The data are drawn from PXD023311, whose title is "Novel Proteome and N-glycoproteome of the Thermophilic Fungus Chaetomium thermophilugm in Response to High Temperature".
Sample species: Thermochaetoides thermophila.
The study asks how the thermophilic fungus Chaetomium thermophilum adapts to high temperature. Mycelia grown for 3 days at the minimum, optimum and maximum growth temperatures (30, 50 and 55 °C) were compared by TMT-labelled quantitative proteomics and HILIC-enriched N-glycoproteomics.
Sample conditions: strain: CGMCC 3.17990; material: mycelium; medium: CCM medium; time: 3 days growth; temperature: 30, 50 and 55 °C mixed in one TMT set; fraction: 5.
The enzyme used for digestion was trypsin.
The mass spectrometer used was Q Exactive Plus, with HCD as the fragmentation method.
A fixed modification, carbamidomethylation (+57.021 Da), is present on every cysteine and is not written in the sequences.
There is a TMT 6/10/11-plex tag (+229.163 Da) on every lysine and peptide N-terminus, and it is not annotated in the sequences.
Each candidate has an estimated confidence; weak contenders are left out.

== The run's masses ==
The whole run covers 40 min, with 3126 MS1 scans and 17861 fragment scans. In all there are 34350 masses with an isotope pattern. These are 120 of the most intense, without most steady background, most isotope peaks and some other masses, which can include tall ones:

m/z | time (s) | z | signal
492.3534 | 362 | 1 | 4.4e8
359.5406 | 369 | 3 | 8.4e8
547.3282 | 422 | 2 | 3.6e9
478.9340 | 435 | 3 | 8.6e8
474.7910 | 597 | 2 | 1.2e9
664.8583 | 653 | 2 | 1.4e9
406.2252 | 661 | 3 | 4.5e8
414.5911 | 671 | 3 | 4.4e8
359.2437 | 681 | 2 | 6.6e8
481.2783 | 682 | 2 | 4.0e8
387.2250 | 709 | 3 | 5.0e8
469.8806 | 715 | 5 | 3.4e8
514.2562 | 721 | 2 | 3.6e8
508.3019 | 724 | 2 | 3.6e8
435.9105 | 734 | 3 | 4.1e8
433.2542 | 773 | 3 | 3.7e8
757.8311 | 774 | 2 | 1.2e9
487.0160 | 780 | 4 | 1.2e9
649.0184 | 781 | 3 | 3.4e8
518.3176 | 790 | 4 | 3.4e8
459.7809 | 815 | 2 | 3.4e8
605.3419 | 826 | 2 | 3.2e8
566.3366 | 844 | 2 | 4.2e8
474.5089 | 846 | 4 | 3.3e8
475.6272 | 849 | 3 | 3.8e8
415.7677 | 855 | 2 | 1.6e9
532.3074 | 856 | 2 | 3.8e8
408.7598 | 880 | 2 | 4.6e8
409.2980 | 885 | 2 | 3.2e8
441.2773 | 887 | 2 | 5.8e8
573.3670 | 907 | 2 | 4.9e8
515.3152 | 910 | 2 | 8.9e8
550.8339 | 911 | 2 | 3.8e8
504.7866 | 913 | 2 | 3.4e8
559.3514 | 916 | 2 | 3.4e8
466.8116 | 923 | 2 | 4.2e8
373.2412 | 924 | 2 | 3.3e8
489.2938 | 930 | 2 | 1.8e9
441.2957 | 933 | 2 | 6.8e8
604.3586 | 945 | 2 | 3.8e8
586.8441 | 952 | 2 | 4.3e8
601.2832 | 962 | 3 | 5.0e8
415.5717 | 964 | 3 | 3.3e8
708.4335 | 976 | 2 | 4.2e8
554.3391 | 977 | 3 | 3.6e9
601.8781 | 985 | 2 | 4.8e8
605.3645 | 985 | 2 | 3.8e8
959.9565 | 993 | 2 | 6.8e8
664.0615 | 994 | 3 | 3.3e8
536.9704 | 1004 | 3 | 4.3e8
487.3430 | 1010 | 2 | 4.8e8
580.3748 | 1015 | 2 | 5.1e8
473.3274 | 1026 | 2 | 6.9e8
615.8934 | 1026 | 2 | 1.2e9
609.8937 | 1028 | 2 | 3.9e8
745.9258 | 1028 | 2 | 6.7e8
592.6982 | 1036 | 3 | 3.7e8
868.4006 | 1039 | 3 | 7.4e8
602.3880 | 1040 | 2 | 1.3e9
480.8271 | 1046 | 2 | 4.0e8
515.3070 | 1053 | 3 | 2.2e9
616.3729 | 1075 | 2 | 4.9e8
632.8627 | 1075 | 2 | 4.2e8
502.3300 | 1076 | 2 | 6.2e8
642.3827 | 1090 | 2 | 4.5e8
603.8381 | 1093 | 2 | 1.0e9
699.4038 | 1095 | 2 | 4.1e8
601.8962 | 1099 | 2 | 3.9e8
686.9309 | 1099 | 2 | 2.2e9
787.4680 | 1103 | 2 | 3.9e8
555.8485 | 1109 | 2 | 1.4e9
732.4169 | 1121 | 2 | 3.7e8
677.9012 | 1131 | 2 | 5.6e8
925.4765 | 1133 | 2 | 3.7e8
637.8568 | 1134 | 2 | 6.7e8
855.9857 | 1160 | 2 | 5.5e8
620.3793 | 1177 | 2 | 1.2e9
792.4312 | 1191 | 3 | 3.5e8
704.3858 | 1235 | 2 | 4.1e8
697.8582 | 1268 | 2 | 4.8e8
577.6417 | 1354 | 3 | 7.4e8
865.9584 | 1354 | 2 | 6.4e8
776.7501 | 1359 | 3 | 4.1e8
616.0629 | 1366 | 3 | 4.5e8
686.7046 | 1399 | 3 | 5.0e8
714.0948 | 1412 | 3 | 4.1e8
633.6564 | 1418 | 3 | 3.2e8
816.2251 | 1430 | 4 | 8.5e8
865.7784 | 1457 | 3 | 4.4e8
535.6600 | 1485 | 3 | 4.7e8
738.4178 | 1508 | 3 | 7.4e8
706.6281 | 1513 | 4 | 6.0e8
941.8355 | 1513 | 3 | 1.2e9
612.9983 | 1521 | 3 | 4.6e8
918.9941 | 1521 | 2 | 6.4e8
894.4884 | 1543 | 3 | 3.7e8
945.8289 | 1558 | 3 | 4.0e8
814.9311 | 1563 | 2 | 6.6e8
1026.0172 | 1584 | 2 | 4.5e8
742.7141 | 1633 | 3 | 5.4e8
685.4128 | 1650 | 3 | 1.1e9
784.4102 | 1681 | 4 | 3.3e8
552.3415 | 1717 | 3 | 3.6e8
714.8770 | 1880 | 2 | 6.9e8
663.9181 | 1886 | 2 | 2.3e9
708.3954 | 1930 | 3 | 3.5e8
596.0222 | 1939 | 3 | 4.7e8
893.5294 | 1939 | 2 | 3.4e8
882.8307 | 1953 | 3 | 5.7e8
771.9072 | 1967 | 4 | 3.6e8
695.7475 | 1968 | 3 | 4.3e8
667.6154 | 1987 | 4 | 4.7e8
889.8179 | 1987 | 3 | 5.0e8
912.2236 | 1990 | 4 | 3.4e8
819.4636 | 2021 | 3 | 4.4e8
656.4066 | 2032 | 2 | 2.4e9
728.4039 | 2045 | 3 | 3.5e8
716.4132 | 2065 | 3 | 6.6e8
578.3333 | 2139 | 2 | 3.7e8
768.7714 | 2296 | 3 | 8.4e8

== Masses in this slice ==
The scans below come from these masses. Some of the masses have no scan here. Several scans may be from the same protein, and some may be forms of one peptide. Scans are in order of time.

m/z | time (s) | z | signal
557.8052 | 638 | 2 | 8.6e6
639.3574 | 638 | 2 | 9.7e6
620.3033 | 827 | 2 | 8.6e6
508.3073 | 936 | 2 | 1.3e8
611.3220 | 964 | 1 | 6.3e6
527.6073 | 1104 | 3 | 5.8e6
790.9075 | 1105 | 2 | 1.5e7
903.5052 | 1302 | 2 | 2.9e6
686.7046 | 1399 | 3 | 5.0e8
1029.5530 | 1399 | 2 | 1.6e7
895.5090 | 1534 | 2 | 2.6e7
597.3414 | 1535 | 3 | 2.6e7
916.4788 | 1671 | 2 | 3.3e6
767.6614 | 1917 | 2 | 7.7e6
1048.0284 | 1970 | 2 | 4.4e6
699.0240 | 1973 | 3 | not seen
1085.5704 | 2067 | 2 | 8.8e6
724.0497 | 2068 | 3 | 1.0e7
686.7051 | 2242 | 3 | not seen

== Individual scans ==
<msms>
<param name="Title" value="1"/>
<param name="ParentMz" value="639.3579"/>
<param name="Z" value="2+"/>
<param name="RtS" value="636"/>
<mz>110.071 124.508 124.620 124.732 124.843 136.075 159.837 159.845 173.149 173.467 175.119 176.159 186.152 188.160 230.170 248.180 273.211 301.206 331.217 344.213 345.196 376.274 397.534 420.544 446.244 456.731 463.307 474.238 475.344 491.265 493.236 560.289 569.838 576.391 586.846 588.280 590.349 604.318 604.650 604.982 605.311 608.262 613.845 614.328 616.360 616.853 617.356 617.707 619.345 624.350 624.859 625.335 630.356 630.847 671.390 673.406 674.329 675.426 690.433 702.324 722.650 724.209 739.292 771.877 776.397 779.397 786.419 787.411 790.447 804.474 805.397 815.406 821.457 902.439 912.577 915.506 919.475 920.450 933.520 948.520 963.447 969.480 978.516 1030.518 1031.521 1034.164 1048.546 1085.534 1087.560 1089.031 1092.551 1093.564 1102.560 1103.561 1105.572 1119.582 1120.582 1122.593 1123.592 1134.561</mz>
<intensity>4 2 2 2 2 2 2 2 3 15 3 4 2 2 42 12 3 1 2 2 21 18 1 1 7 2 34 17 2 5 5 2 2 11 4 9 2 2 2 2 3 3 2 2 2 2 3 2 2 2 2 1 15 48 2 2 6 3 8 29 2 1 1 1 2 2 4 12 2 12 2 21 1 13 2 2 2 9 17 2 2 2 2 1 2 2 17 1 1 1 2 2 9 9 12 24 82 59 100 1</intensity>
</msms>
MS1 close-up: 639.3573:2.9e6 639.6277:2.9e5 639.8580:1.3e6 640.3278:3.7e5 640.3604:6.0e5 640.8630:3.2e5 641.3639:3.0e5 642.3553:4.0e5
Putative IDs:
1) DENNISK (confidence 99%)
Ion assignments: 230.17 intact tag, 345.20 b1, 376.27 y1, 446.24 a2, 463.31 y2, 474.24 b2, 560.29 a3, 576.39 y3, 588.28 b3, 630.36 precursor-18^2, 630.85 precursor-17^2, 673.41 y4-17, 674.33 a4, 690.43 y4, 702.32 b4, 787.41 a5, 804.47 y5, 815.41 b5, 902.44 b6, 915.51 y6-18, 933.52 y6
Likely also present: NVIDDGSSSR [z=2] - 175.12 y1, 493.24 y5, 608.26 y6, 671.39 b4, 786.42 b5

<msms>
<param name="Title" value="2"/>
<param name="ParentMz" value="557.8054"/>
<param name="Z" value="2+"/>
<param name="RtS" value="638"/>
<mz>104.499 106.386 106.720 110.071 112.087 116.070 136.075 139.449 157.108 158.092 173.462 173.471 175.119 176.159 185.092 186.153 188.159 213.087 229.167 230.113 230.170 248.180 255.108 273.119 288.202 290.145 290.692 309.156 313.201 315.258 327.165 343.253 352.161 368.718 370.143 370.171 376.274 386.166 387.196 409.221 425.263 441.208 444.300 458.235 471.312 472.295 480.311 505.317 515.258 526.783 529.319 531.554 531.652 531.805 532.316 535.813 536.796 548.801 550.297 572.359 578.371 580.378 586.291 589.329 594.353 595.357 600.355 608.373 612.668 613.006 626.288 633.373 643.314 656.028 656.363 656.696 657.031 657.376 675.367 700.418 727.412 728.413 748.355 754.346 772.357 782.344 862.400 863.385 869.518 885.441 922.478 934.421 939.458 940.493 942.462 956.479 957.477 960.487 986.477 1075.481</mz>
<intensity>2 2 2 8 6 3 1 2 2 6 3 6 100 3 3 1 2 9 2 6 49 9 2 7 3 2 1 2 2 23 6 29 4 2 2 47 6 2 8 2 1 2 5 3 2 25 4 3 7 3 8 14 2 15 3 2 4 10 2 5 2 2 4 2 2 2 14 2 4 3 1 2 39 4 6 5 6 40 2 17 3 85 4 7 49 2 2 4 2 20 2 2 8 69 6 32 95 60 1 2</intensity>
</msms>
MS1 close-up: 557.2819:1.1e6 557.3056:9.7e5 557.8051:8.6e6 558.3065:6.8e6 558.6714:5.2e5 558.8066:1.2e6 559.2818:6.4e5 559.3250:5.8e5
Putative IDs:
1) IEGAGAPDR (confidence 99%)
Ion assignments: 112.09 immonium R-17, 157.11 y1-18, 158.09 y1-17, 175.12 y1, 185.09 internal PD-28, 213.09 internal PD, 230.17 intact tag, 273.12 y2-17, 290.15 y2, 315.26 a1, 343.25 b1, 370.17 y3-17, 387.20 y3, 441.21 y4-17, 444.30 a2, 458.24 y4, 472.30 b2, 515.26 y5, 529.32 b3, 548.80 precursor-18^2, 572.36 a4, 586.29 y6, 600.36 b4, 626.29 y7-17, 643.31 y7, 657.38 b5, 700.42 a6, 728.41 b6, 754.35 y8-18, 772.36 y8, 922.48 b8-18, 940.49 b8

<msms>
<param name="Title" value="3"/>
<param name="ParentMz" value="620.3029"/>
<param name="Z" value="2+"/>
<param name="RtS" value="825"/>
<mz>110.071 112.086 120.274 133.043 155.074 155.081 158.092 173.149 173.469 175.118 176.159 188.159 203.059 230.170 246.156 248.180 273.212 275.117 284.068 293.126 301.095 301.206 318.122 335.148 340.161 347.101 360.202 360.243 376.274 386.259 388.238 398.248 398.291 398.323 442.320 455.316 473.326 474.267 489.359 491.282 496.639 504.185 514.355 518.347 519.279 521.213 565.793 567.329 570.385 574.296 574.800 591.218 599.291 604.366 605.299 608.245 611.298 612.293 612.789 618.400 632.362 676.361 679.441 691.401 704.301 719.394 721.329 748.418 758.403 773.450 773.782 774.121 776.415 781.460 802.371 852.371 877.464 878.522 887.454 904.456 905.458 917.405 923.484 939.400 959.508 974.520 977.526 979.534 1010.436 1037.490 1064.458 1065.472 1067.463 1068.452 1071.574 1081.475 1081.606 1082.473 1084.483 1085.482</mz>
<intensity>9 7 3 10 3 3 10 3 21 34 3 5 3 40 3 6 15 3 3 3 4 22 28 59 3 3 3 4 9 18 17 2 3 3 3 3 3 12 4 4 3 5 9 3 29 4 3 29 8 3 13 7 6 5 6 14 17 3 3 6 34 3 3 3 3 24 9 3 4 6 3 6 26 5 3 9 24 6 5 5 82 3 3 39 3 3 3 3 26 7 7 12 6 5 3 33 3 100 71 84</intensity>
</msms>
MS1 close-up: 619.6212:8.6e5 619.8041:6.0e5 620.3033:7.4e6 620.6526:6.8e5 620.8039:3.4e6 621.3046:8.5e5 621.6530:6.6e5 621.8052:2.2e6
Putative IDs:
1) ASMLSGECR (confidence 99%)
Ion assignments: 112.09 immonium R-17, 133.04 immonium C(cam), 158.09 y1-17, 175.12 y1, 230.17 intact tag, 273.21 a1, 301.21 b1, 318.12 y2-17, 335.15 y2, 347.10 internal GEC, 360.24 a2, 388.24 b2, 491.28 a3, 504.19 y4-17, 519.28 b3, 521.21 y4, 591.22 y5-17, 604.37 a4, 608.25 y5, 611.30 precursor-18^2, 632.36 b4, 691.40 a5, 704.30 y6-17, 719.39 b5, 721.33 y6, 748.42 a6, 758.40 b6-18, 776.42 b6, 852.37 y7, 877.46 a7, 887.45 b7-18, 905.46 b7, 939.40 y8

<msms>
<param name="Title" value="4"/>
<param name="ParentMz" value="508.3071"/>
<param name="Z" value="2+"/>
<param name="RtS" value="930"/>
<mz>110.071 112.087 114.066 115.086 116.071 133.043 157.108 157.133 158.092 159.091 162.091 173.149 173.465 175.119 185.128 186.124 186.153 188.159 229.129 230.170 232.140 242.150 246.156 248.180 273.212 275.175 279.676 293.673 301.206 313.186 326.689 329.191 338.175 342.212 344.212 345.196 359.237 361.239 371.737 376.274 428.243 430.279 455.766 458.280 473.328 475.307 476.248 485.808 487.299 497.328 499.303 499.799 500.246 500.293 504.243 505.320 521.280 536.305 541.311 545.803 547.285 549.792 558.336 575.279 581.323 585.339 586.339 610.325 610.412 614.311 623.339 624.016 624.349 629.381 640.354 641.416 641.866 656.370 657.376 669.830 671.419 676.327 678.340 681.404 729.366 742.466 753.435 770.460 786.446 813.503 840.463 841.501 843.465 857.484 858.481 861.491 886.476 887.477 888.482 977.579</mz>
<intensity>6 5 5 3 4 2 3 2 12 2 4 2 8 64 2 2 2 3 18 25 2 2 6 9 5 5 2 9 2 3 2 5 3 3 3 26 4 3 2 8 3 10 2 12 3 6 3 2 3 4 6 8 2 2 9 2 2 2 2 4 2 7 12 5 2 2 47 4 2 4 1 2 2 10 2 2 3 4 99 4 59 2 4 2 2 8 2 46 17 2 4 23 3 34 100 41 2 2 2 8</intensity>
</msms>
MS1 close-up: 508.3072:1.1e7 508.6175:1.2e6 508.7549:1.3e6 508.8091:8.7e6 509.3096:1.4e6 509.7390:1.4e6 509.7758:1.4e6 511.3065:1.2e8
Putative IDs:
1) DLQAIAR (confidence 99%)
Ion assignments: 112.09 immonium R-17, 157.11 y1-18, 157.13 internal AI-28, 158.09 y1-17, 175.12 y1, 185.13 internal AI, 229.13 y2-17, 230.17 intact tag, 242.15 internal LQ, 246.16 y2, 313.19 internal LQA, 342.21 y3-17, 345.20 b1, 359.24 y3, 430.28 y4, 458.28 b2, 499.30 precursor-18^2, 499.80 precursor-17^2, 541.31 y5-17, 558.34 y5, 586.34 b3, 629.38 a4, 640.35 b4-17, 657.38 b4, 671.42 y6, 742.47 a5, 753.44 b5-17, 770.46 b5, 813.50 a6, 841.50 b6

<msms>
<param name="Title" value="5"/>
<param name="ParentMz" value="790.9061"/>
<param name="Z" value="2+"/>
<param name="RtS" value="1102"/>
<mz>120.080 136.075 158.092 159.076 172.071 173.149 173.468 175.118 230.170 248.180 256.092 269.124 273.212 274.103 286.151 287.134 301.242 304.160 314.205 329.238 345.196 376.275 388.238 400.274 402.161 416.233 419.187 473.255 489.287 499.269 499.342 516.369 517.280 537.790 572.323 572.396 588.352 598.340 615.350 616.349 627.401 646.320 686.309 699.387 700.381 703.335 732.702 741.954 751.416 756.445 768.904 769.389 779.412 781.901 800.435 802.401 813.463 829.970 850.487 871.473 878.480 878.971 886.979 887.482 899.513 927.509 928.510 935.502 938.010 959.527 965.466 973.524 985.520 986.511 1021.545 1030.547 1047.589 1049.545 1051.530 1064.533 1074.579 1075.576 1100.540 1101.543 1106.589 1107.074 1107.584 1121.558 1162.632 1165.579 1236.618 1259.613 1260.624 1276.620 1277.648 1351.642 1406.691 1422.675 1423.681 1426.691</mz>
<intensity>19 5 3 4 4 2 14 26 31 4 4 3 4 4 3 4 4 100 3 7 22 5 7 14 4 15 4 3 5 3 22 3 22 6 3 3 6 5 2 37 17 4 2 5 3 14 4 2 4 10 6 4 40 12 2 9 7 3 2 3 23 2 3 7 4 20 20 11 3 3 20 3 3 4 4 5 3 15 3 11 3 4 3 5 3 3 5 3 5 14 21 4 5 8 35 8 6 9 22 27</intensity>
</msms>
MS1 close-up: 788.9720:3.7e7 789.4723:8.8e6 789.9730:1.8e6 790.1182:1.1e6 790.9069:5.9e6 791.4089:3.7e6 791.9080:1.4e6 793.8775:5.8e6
Putative IDs:
1) DATVYVGNIDER (confidence 99%)
Ion assignments: 136.08 immonium Y, 158.09 y1-17, 172.07 internal GN, 175.12 y1, 230.17 intact tag, 286.15 y2-18, 287.13 y2-17, 304.16 y2, 345.20 b1, 388.24 a2, 402.16 y3-17, 416.23 b2, 419.19 y3, 489.29 a3, 499.27 b3-18, 517.28 b3, 588.35 a4, 598.34 b4-18, 616.35 b4, 646.32 y5, 686.31 y6-17, 703.34 y6, 751.42 a5, 779.41 b5, 781.90 precursor-18^2, 802.40 y7, 850.49 a6, 878.48 b6, 935.50 b7, 965.47 y8, 1021.55 a8, 1049.55 b8, 1064.53 y9, 1162.63 b9, 1165.58 y10, 1236.62 y11, 1260.62 b10-17, 1277.65 b10, 1406.69 b11

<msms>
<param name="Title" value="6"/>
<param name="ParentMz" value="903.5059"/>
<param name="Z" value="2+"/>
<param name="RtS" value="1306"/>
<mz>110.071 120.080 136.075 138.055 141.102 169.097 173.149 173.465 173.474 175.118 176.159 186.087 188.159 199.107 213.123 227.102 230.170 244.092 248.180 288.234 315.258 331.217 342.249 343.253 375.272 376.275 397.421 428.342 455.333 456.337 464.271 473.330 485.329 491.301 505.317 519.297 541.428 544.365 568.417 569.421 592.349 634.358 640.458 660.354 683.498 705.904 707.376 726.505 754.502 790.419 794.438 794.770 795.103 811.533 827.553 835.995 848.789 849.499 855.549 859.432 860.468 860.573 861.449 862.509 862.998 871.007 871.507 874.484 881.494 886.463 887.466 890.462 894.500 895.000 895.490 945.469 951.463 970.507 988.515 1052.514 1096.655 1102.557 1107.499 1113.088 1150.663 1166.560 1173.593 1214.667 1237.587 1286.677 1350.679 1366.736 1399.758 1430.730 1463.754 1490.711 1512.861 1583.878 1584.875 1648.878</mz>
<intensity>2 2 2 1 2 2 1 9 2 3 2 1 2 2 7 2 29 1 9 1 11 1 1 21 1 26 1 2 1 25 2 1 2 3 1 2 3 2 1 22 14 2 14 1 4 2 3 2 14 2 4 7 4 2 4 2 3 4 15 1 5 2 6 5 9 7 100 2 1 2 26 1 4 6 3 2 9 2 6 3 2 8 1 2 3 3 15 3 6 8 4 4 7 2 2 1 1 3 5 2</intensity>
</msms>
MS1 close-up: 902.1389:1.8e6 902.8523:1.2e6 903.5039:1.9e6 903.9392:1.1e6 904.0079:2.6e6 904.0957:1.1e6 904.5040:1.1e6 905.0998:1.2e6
Putative IDs:
1) ILIANTPM[+15.9949]DTDK (confidence 99%)
Ion assignments: 230.17 intact tag, 315.26 a1, 343.25 b1, 376.28 y1, 428.34 a2, 456.34 b2, 491.30 y2, 541.43 a3, 569.42 b3, 592.35 y3, 640.46 b4, 707.38 y4, 726.51 a5, 754.50 b5, 790.42 y5-64, 827.55 a6, 855.55 b6, 871.51 precursor-64^2, 887.47 y6-64, 894.50 precursor-18^2, 895.00 precursor-17^2, 951.46 y6, 988.52 y7-64, 1052.51 y7, 1102.56 y8-64, 1150.66 b9-64, 1166.56 y8, 1173.59 y9-64, 1214.67 b9, 1237.59 y9, 1286.68 y10-64, 1350.68 y10, 1366.74 b11-64, 1399.76 y11-64, 1430.73 b11, 1463.75 y11

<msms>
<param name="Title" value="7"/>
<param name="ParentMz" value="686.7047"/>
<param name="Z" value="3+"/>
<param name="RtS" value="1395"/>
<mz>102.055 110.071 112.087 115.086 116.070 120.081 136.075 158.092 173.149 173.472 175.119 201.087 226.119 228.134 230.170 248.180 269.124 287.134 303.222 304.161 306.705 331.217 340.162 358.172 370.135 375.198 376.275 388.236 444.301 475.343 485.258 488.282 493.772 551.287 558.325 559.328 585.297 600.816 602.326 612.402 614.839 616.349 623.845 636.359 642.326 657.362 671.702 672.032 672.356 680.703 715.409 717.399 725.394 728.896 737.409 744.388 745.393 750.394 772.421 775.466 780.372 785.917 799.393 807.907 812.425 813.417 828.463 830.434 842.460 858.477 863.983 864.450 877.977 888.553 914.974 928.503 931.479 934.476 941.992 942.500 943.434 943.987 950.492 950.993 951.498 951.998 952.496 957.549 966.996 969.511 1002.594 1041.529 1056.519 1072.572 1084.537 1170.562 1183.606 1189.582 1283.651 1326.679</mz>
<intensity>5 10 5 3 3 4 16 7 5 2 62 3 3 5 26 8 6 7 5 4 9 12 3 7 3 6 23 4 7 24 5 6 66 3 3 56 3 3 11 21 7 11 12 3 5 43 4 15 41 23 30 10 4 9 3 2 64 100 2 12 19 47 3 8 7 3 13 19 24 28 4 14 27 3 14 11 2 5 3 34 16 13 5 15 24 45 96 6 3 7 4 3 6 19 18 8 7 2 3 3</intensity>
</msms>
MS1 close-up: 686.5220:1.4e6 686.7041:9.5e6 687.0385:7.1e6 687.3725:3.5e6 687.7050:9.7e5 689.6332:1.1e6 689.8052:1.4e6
Putative IDs:
1) TIDGELVDRDINLAER (confidence 99%)
Ion assignments: 102.06 immonium E, 112.09 immonium R-17, 158.09 y1-17, 175.12 y1, 201.09 internal AE, 228.13 internal IN, 230.17 intact tag, 287.13 y2-17, 303.22 a1, 304.16 y2, 331.22 b1, 358.17 y3-17, 375.20 y3, 444.30 b2, 485.26 y8-17^2, 488.28 y4, 493.77 y8^2, 551.29 y9^2, 559.33 b3, 585.30 y5-17, 600.82 y10^2, 602.33 y5, 614.84 b9^2, 616.35 b4, 657.36 y11^2, 672.36 b10^2, 680.70 precursor-18^3, 715.41 y6, 717.40 a5, 728.90 b11^2, 745.39 b5, 750.39 y13^2, 785.92 b12^2, 799.39 y14-17^2, 807.91 y14^2, 812.43 y7-18, 813.42 y7-17, 830.43 y7, 842.46 b13^2, 858.48 b6, 864.45 y15^2, 877.98 b14^2, 942.50 b15^2, 957.55 b7, 969.51 y8-17, 1072.57 b8, 1084.54 y9-17, 1183.61 y10-17, 1326.68 b10-17

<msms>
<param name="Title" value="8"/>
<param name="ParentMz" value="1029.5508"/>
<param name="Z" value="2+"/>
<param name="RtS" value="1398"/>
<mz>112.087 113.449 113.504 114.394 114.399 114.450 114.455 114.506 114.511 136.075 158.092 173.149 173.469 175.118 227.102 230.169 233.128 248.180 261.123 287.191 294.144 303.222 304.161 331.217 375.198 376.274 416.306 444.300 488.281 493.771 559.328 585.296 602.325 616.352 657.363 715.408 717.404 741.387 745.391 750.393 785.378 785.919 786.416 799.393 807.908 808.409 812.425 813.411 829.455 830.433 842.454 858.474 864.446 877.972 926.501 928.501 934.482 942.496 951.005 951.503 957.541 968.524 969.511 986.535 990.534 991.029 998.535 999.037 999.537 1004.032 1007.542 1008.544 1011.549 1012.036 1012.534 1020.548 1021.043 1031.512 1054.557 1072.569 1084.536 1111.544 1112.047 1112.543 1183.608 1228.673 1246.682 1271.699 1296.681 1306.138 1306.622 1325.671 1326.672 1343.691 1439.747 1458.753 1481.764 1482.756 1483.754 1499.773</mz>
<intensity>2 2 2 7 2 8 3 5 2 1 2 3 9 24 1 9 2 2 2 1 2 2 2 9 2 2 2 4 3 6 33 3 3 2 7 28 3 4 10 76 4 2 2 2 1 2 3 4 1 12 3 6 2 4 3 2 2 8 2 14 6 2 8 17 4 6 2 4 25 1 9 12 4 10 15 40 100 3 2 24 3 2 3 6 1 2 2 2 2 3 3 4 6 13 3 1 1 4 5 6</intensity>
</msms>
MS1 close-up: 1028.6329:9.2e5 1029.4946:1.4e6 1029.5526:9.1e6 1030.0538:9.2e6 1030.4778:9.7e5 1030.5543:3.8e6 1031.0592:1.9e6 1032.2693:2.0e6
Same neutral mass as scan 7, at another charge and at about the same time. Recurring here: scan 7's y5, y6, y7, y8^2, y11^2, y13^2, y14^2 and y15^2.
Putative IDs:
1) TIDGELVDRDINLAER (confidence 99%)
Ion assignments: 112.09 immonium R-17, 158.09 y1-17, 175.12 y1, 230.17 intact tag, 303.22 a1, 304.16 y2, 331.22 b1, 375.20 y3, 416.31 a2, 444.30 b2, 488.28 y4, 493.77 y8^2, 559.33 b3, 585.30 y5-17, 602.33 y5, 616.35 b4, 657.36 y11^2, 715.41 y6, 741.39 y13-18^2, 745.39 b5, 750.39 y13^2, 785.92 b12^2, 786.42 b12^2 isotope, 799.39 y14-17^2, 807.91 y14^2, 808.41 y14^2 isotope, 812.43 y7-18, 813.41 y7-17, 830.43 y7, 842.45 b13^2, 858.47 b6, 864.45 y15^2, 877.97 b14^2, 942.50 b15^2, 957.54 b7, 968.52 y8-18, 969.51 y8-17, 986.54 y8, 1020.55 precursor-18^2, 1021.04 precursor-17^2, 1054.56 b8-18, 1072.57 b8, 1084.54 y9-17, 1183.61 y10-17, 1228.67 b9, 1296.68 y11-17, 1326.67 b10-17, 1343.69 b10, 1439.75 b11-17, 1481.76 y13-18, 1482.76 y13-17, 1483.75 y13-17 isotope, 1499.77 y13

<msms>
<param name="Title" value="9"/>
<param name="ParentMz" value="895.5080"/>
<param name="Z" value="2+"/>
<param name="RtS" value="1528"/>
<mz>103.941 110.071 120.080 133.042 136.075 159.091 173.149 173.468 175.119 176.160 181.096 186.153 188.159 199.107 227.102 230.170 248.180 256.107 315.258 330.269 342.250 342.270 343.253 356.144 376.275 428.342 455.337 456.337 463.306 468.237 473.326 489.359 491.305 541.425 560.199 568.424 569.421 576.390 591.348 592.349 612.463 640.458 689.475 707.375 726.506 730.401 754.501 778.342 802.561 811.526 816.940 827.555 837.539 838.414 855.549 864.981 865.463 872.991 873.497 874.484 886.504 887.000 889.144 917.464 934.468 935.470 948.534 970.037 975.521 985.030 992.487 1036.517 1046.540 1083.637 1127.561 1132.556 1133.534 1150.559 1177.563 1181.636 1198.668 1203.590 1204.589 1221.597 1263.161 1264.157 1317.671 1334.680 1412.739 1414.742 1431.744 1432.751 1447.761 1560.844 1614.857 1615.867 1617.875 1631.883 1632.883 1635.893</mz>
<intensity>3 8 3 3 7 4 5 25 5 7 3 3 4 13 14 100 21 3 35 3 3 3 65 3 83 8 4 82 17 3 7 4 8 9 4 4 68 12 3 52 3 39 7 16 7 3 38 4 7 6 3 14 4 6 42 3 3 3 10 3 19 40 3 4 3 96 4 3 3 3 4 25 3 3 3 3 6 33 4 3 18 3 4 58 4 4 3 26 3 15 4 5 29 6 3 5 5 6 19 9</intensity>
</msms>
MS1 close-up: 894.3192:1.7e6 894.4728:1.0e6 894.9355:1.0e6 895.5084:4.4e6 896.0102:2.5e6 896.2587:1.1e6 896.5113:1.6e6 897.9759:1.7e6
Relative to scan 6, the neutral mass is about 16.00 Da lighter. The peaks in common include that scan's b3, b4, b5, b6, y1, y2, y3 and y4. Moved by the same mass: that scan's b9 to 1198.67, b11 to 1414.74, y6 to 935.47, y7 to 1036.52, y8 to 1150.56.
Putative IDs:
1) ILIANTPMDTDK (confidence 99%)
Ion assignments: 181.10 internal TP-18, 199.11 internal TP, 230.17 intact tag, 315.26 a1, 343.25 b1, 376.28 y1, 428.34 a2, 456.34 b2, 468.24 y6^2, 491.31 y2, 541.43 a3, 560.20 internal PMDTD, 569.42 b3, 592.35 y3, 612.46 a4, 640.46 b4, 707.38 y4, 726.51 a5, 754.50 b5, 827.56 a6, 837.54 b6-18, 838.41 y5, 855.55 b6, 886.50 precursor-18^2, 887.00 precursor-17^2, 917.46 y6-18, 935.47 y6, 1036.52 y7, 1083.64 b8, 1132.56 y8-18, 1133.53 y8-17, 1150.56 y8, 1181.64 b9-17, 1198.67 b9, 1203.59 y9-18, 1221.60 y9, 1334.68 y10, 1414.74 b11, 1447.76 y11

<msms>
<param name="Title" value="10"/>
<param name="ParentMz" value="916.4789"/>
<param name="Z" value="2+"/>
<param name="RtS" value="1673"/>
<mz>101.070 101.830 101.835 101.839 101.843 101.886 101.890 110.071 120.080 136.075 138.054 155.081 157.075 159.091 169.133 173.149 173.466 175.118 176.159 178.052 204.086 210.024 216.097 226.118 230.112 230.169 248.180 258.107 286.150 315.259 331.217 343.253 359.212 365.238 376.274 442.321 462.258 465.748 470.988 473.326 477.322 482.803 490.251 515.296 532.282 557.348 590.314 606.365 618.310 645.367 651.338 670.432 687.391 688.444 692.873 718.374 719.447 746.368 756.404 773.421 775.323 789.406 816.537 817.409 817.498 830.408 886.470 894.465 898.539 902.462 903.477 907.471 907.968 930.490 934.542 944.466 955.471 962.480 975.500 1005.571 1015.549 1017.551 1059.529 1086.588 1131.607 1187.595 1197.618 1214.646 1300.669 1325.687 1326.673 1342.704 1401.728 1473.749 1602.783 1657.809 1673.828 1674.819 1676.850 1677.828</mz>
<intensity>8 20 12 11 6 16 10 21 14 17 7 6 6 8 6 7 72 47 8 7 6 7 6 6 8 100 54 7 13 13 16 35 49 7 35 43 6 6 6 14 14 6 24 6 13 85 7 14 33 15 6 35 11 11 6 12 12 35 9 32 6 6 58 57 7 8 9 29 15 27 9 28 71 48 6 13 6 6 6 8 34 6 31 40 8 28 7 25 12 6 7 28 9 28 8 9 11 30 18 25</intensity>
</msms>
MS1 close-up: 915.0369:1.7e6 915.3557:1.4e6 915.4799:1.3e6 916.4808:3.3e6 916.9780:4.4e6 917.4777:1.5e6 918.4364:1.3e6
Putative IDs:
1) EMQQAIEQLTQQR (confidence 99%)
Ion assignments: 101.07 immonium Q, 175.12 y1, 230.11 internal TQ, 230.17 intact tag, 258.11 internal EQ, 286.15 y2-17, 331.22 a1, 359.21 b1, 462.26 a2, 490.25 b2, 532.28 y4, 590.31 a3, 618.31 b3, 645.37 y5, 718.37 a4, 746.37 b4, 756.40 y6-17, 773.42 y6, 789.41 a5, 817.41 b5, 902.46 y7, 907.47 precursor-18^2, 907.97 precursor-17^2, 930.49 b6, 1015.55 y8, 1059.53 b7, 1086.59 y9, 1187.60 b8, 1197.62 y10-17, 1214.65 y10, 1300.67 b9, 1325.69 y11-17, 1342.70 y11, 1401.73 b10, 1473.75 y12

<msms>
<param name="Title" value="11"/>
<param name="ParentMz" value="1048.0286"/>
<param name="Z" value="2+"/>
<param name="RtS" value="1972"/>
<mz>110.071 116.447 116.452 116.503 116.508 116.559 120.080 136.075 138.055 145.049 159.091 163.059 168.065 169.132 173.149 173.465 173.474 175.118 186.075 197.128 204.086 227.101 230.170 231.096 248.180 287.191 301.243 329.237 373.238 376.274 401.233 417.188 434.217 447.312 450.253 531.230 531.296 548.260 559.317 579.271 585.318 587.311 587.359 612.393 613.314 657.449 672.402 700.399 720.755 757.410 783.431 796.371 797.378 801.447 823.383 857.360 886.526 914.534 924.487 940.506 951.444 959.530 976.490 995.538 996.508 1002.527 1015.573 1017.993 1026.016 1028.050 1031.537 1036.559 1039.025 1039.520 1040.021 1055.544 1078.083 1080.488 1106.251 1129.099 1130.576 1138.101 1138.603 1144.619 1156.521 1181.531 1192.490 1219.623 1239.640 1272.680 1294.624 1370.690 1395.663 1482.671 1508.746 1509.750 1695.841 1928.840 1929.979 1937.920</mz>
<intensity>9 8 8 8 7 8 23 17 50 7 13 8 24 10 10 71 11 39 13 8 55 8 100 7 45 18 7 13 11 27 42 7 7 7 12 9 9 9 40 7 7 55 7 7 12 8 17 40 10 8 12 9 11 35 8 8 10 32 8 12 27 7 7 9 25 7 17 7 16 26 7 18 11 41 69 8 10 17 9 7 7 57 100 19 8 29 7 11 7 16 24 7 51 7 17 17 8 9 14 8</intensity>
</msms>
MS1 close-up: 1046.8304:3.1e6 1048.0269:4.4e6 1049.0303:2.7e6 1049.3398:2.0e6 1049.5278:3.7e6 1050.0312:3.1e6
Putative IDs:
1) GNWLTLTEQFQNCVR (confidence 99%)
Ion assignments: 120.08 immonium F, 159.09 immonium W, 175.12 y1, 230.17 intact tag, 287.19 b1, 373.24 a2, 401.23 b2, 417.19 y3-17, 434.22 y3, 531.23 y4-17, 548.26 y4, 559.32 a3, 587.31 b3, 672.40 a4, 700.40 b4, 783.43 b5-18, 801.45 b5, 823.38 y6, 914.53 b6, 951.44 y7, 1015.57 b7, 1039.03 precursor-18^2, 1039.52 precursor-17^2, 1040.02 precursor-17^2 isotope, 1080.49 y8, 1144.62 b8, 1181.53 y9, 1272.68 b9, 1294.62 y10, 1395.66 y11, 1508.75 y12, 1509.75 y12 isotope

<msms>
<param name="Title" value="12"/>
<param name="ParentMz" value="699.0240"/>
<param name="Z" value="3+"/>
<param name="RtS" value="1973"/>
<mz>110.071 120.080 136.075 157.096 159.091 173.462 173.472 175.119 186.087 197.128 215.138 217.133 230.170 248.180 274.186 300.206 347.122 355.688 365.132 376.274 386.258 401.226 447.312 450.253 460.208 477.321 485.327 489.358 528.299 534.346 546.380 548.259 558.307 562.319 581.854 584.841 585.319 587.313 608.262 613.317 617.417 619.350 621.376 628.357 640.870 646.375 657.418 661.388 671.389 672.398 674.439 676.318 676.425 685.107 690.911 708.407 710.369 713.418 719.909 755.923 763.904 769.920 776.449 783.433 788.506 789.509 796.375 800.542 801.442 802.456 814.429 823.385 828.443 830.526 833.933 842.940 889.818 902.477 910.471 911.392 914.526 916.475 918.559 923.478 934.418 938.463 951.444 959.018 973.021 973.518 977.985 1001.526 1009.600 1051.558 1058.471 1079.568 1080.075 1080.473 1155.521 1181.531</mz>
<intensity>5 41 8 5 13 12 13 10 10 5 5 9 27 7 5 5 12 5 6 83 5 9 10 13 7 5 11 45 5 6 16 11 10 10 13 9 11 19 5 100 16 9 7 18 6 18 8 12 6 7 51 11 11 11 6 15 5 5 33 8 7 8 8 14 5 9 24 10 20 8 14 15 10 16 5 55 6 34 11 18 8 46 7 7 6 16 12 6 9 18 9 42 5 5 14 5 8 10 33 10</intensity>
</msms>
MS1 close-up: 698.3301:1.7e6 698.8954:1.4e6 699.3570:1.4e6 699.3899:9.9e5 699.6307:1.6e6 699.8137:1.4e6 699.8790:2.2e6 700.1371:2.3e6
The same neutral mass as scan 11, at another charge and at about the same time. Recurring here: that scan's b3, b5, b6, y1, y4, y6, y7 and y9.
Putative IDs:
1) GNWLTLTEQFQNCVR (confidence 90%)
Ion assignments: 120.08 immonium F, 159.09 immonium W, 175.12 y1, 230.17 intact tag, 274.19 y2, 548.26 y4, 587.31 b3, 676.32 y5, 783.43 b5-18, 801.44 b5, 823.39 y6, 914.53 b6, 934.42 y7-17, 951.44 y7, 1181.53 y9
Likely also present: YGYPPMPFDGCLFGSR [z=3] - 450.25 b2, 613.32 b3, 710.37 b4, 796.38 y7, 938.46 b6, 1058.47 y9, 1155.52 y10

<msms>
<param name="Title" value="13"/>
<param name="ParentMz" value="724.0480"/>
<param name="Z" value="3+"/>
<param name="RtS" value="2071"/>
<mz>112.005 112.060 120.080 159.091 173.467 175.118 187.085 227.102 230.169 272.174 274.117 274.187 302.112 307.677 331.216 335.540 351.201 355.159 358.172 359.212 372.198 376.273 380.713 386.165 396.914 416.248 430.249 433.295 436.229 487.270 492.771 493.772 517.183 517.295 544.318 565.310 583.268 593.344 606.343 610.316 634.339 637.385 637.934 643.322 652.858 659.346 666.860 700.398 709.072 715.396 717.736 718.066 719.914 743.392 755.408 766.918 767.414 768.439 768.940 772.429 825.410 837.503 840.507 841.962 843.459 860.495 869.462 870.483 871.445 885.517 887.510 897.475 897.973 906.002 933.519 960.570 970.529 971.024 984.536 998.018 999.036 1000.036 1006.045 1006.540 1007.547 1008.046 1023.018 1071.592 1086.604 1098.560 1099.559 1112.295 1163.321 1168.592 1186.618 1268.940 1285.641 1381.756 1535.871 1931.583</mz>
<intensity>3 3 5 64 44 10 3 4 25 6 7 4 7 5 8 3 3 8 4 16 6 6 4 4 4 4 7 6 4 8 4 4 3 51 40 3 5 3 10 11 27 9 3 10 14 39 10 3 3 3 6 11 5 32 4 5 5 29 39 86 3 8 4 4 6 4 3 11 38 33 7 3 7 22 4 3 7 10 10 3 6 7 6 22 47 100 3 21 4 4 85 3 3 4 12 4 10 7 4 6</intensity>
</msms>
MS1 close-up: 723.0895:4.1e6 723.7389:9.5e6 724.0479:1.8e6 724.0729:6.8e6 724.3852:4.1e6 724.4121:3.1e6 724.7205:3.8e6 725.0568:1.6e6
Putative IDs:
1) WTPEQLDWIIDGNVVR (confidence 90%)
Ion assignments: 159.09 immonium W, 175.12 y1, 227.10 internal PE, 230.17 intact tag, 274.12 internal DW-28, 274.19 y2, 302.11 internal DW, 355.16 internal PEQ, 386.17 internal DGNV, 416.25 b1, 517.30 b2, 544.32 y5, 583.27 internal PEQLD, 659.35 y6, 715.40 a4, 743.39 b4, 755.41 y7-17, 772.43 y7, 843.46 a5, 871.45 b5, 885.52 y8, 984.54 b6, 1071.59 y9, 1099.56 b7, 1186.62 y10, 1285.64 b8

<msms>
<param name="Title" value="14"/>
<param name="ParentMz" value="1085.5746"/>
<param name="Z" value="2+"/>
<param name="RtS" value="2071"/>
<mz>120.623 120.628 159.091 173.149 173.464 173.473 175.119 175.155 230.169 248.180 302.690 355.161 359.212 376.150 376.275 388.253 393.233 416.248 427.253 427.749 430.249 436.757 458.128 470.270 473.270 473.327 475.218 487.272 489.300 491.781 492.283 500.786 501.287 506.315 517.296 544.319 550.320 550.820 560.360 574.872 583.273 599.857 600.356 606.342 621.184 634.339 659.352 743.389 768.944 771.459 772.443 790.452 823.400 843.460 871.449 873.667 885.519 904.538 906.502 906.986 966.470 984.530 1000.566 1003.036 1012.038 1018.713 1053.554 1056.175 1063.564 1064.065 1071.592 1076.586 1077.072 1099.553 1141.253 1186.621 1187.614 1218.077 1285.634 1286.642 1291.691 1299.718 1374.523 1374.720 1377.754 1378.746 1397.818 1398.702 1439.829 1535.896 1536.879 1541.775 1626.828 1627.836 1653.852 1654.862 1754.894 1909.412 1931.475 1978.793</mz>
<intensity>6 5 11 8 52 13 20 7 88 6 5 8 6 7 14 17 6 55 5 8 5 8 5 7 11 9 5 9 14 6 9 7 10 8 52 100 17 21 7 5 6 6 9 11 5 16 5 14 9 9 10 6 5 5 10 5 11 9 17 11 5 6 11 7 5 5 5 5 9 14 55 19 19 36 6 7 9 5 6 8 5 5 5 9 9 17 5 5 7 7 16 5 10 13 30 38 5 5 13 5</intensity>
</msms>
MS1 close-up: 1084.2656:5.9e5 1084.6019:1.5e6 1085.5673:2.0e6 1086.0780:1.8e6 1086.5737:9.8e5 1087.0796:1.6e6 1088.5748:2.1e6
Same neutral mass as scan 13, in a different charge state and at about the same time. Recurring here: that scan's b7, b8, y1, y5, y6, y8, y9 and y10.
Putative IDs:
1) WTPEQLDWIIDGNVVR (confidence 99%)
Ion assignments: 159.09 immonium W, 175.12 y1, 230.17 intact tag, 355.16 internal PEQ, 388.25 a1, 416.25 b1, 470.27 y4-17, 489.30 a2, 517.30 b2, 544.32 y5, 583.27 internal PEQLD, 659.35 y6, 743.39 b4, 871.45 b5, 885.52 y8, 984.53 b6, 1071.59 y9, 1076.59 precursor-18^2, 1077.07 precursor-17^2, 1099.55 b7, 1186.62 y10, 1285.63 b8, 1286.64 b8 isotope, 1299.72 y11, 1398.70 b9, 1626.83 b11, 1627.84 b11 isotope, 1653.85 y14, 1654.86 y14 isotope, 1754.89 y15

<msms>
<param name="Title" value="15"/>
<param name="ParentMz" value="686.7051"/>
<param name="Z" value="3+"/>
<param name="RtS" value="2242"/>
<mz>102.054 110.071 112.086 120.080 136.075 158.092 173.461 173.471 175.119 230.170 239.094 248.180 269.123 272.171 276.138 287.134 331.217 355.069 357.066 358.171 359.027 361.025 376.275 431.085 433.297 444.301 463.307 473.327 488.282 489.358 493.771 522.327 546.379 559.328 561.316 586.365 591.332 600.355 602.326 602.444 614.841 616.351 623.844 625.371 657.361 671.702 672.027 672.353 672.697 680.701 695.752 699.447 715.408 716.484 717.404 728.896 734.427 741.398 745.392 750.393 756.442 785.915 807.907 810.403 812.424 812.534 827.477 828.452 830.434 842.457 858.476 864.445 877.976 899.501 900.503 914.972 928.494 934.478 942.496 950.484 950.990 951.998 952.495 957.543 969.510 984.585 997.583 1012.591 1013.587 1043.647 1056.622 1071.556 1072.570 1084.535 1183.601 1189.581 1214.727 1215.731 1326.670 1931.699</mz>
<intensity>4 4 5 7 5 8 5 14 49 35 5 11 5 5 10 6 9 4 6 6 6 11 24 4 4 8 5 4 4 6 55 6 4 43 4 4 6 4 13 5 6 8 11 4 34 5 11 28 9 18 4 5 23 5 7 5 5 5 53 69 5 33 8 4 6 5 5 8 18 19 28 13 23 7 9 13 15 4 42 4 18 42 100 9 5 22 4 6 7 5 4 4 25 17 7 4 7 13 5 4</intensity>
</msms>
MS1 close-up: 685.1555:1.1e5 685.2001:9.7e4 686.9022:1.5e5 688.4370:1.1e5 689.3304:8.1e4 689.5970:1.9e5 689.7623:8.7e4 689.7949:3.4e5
The same precursor as scan 7, but 14 min later. The peaks in common include scan 7's y5, y6, y7, y8^2, y11^2, y13^2, y14^2 and y15^2.
Putative IDs:
1) TIDGELVDRDINLAER (confidence 99%)
Ion assignments: 102.05 immonium E, 112.09 immonium R-17, 158.09 y1-17, 175.12 y1, 230.17 intact tag, 287.13 y2-17, 331.22 b1, 358.17 y3-17, 444.30 b2, 488.28 y4, 493.77 y8^2, 559.33 b3, 602.33 y5, 614.84 b9^2, 616.35 b4, 657.36 y11^2, 672.35 b10^2, 680.70 precursor-18^3, 715.41 y6, 728.90 b11^2, 745.39 b5, 750.39 y13^2, 785.92 b12^2, 807.91 y14^2, 812.42 y7-18, 830.43 y7, 842.46 b13^2, 858.48 b6, 864.45 y15^2, 877.98 b14^2, 942.50 b15^2, 957.54 b7, 969.51 y8-17, 1072.57 b8, 1084.54 y9-17, 1183.60 y10-17, 1326.67 b10-17

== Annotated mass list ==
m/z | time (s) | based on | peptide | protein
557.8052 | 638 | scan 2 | IEGAGAPDR | Kinetochore protein SPC25 (G0RZC7)
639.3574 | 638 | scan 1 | DENNISK | RRM domain-containing protein (G0SE06)
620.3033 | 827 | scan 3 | ASMLSGECR | Mitochondrial inner membrane protease ATP23 (G0S437)
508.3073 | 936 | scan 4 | DLQAIAR | T-complex protein 1 subunit beta (G0RXS5)
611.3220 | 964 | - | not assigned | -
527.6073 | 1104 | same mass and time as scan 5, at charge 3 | DATVYVGNIDER | RRM domain-containing protein (G0SE06)
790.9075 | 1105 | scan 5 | DATVYVGNIDER | RRM domain-containing protein (G0SE06)
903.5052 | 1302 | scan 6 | ILIANTPM[+15.9949]DTDK | T-complex protein 1 subunit beta (G0RXS5)
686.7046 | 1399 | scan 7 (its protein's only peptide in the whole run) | TIDGELVDRDINLAER | Cyanovirin-N domain-containing protein (G0S3H9) (rests on one peptide)
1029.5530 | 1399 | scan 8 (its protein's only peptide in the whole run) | TIDGELVDRDINLAER | Cyanovirin-N domain-containing protein (G0S3H9) (rests on one peptide)
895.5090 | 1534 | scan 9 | ILIANTPMDTDK | T-complex protein 1 subunit beta (G0RXS5)
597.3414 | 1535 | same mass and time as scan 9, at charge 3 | ILIANTPMDTDK | T-complex protein 1 subunit beta (G0RXS5)
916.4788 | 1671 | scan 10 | EMQQAIEQLTQQR | Kinetochore protein SPC25 (G0RZC7)
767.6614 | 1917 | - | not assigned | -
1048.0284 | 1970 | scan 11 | GNWLTLTEQFQNCVR | Mitochondrial inner membrane protease ATP23 (G0S437)
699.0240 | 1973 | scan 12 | GNWLTLTEQFQNCVR | Mitochondrial inner membrane protease ATP23 (G0S437)
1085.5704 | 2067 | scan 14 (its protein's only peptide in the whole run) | WTPEQLDWIIDGNVVR | Crh-like protein (G0SA20) (rests on one peptide)
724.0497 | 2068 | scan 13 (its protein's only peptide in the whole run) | WTPEQLDWIIDGNVVR | Crh-like protein (G0SA20) (rests on one peptide)
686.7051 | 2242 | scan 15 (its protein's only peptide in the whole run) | TIDGELVDRDINLAER | Cyanovirin-N domain-containing protein (G0S3H9) (rests on one peptide)

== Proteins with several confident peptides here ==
- Scans 1 and 5: 2 peptides of RRM domain-containing protein (CTHT_0061980, G0SE06, Chaetomium thermophilum). These scans cover residues 11-22 and 135-141 of its 392 residues.
- Scans 2 and 10: 2 peptides of Kinetochore protein SPC25 (CTHT_0002500, G0RZC7, Chaetomium thermophilum). These scans cover residues 106-118 and 175-183 of its 255 residues.
- Scans 3, 11 and 12: 2 peptides of Mitochondrial inner membrane protease ATP23 (CTHT_0022430, G0S437, Chaetomium thermophilum). These scans cover residues 193-201 and 210-224 of its 266 residues.
- Scans 4, 6 and 9: 2 peptides of T-complex protein 1 subunit beta (CTHT_0000220, G0RXS5, Chaetomium thermophilum). These scans cover residues 155-161 and 234-245 of its 530 residues.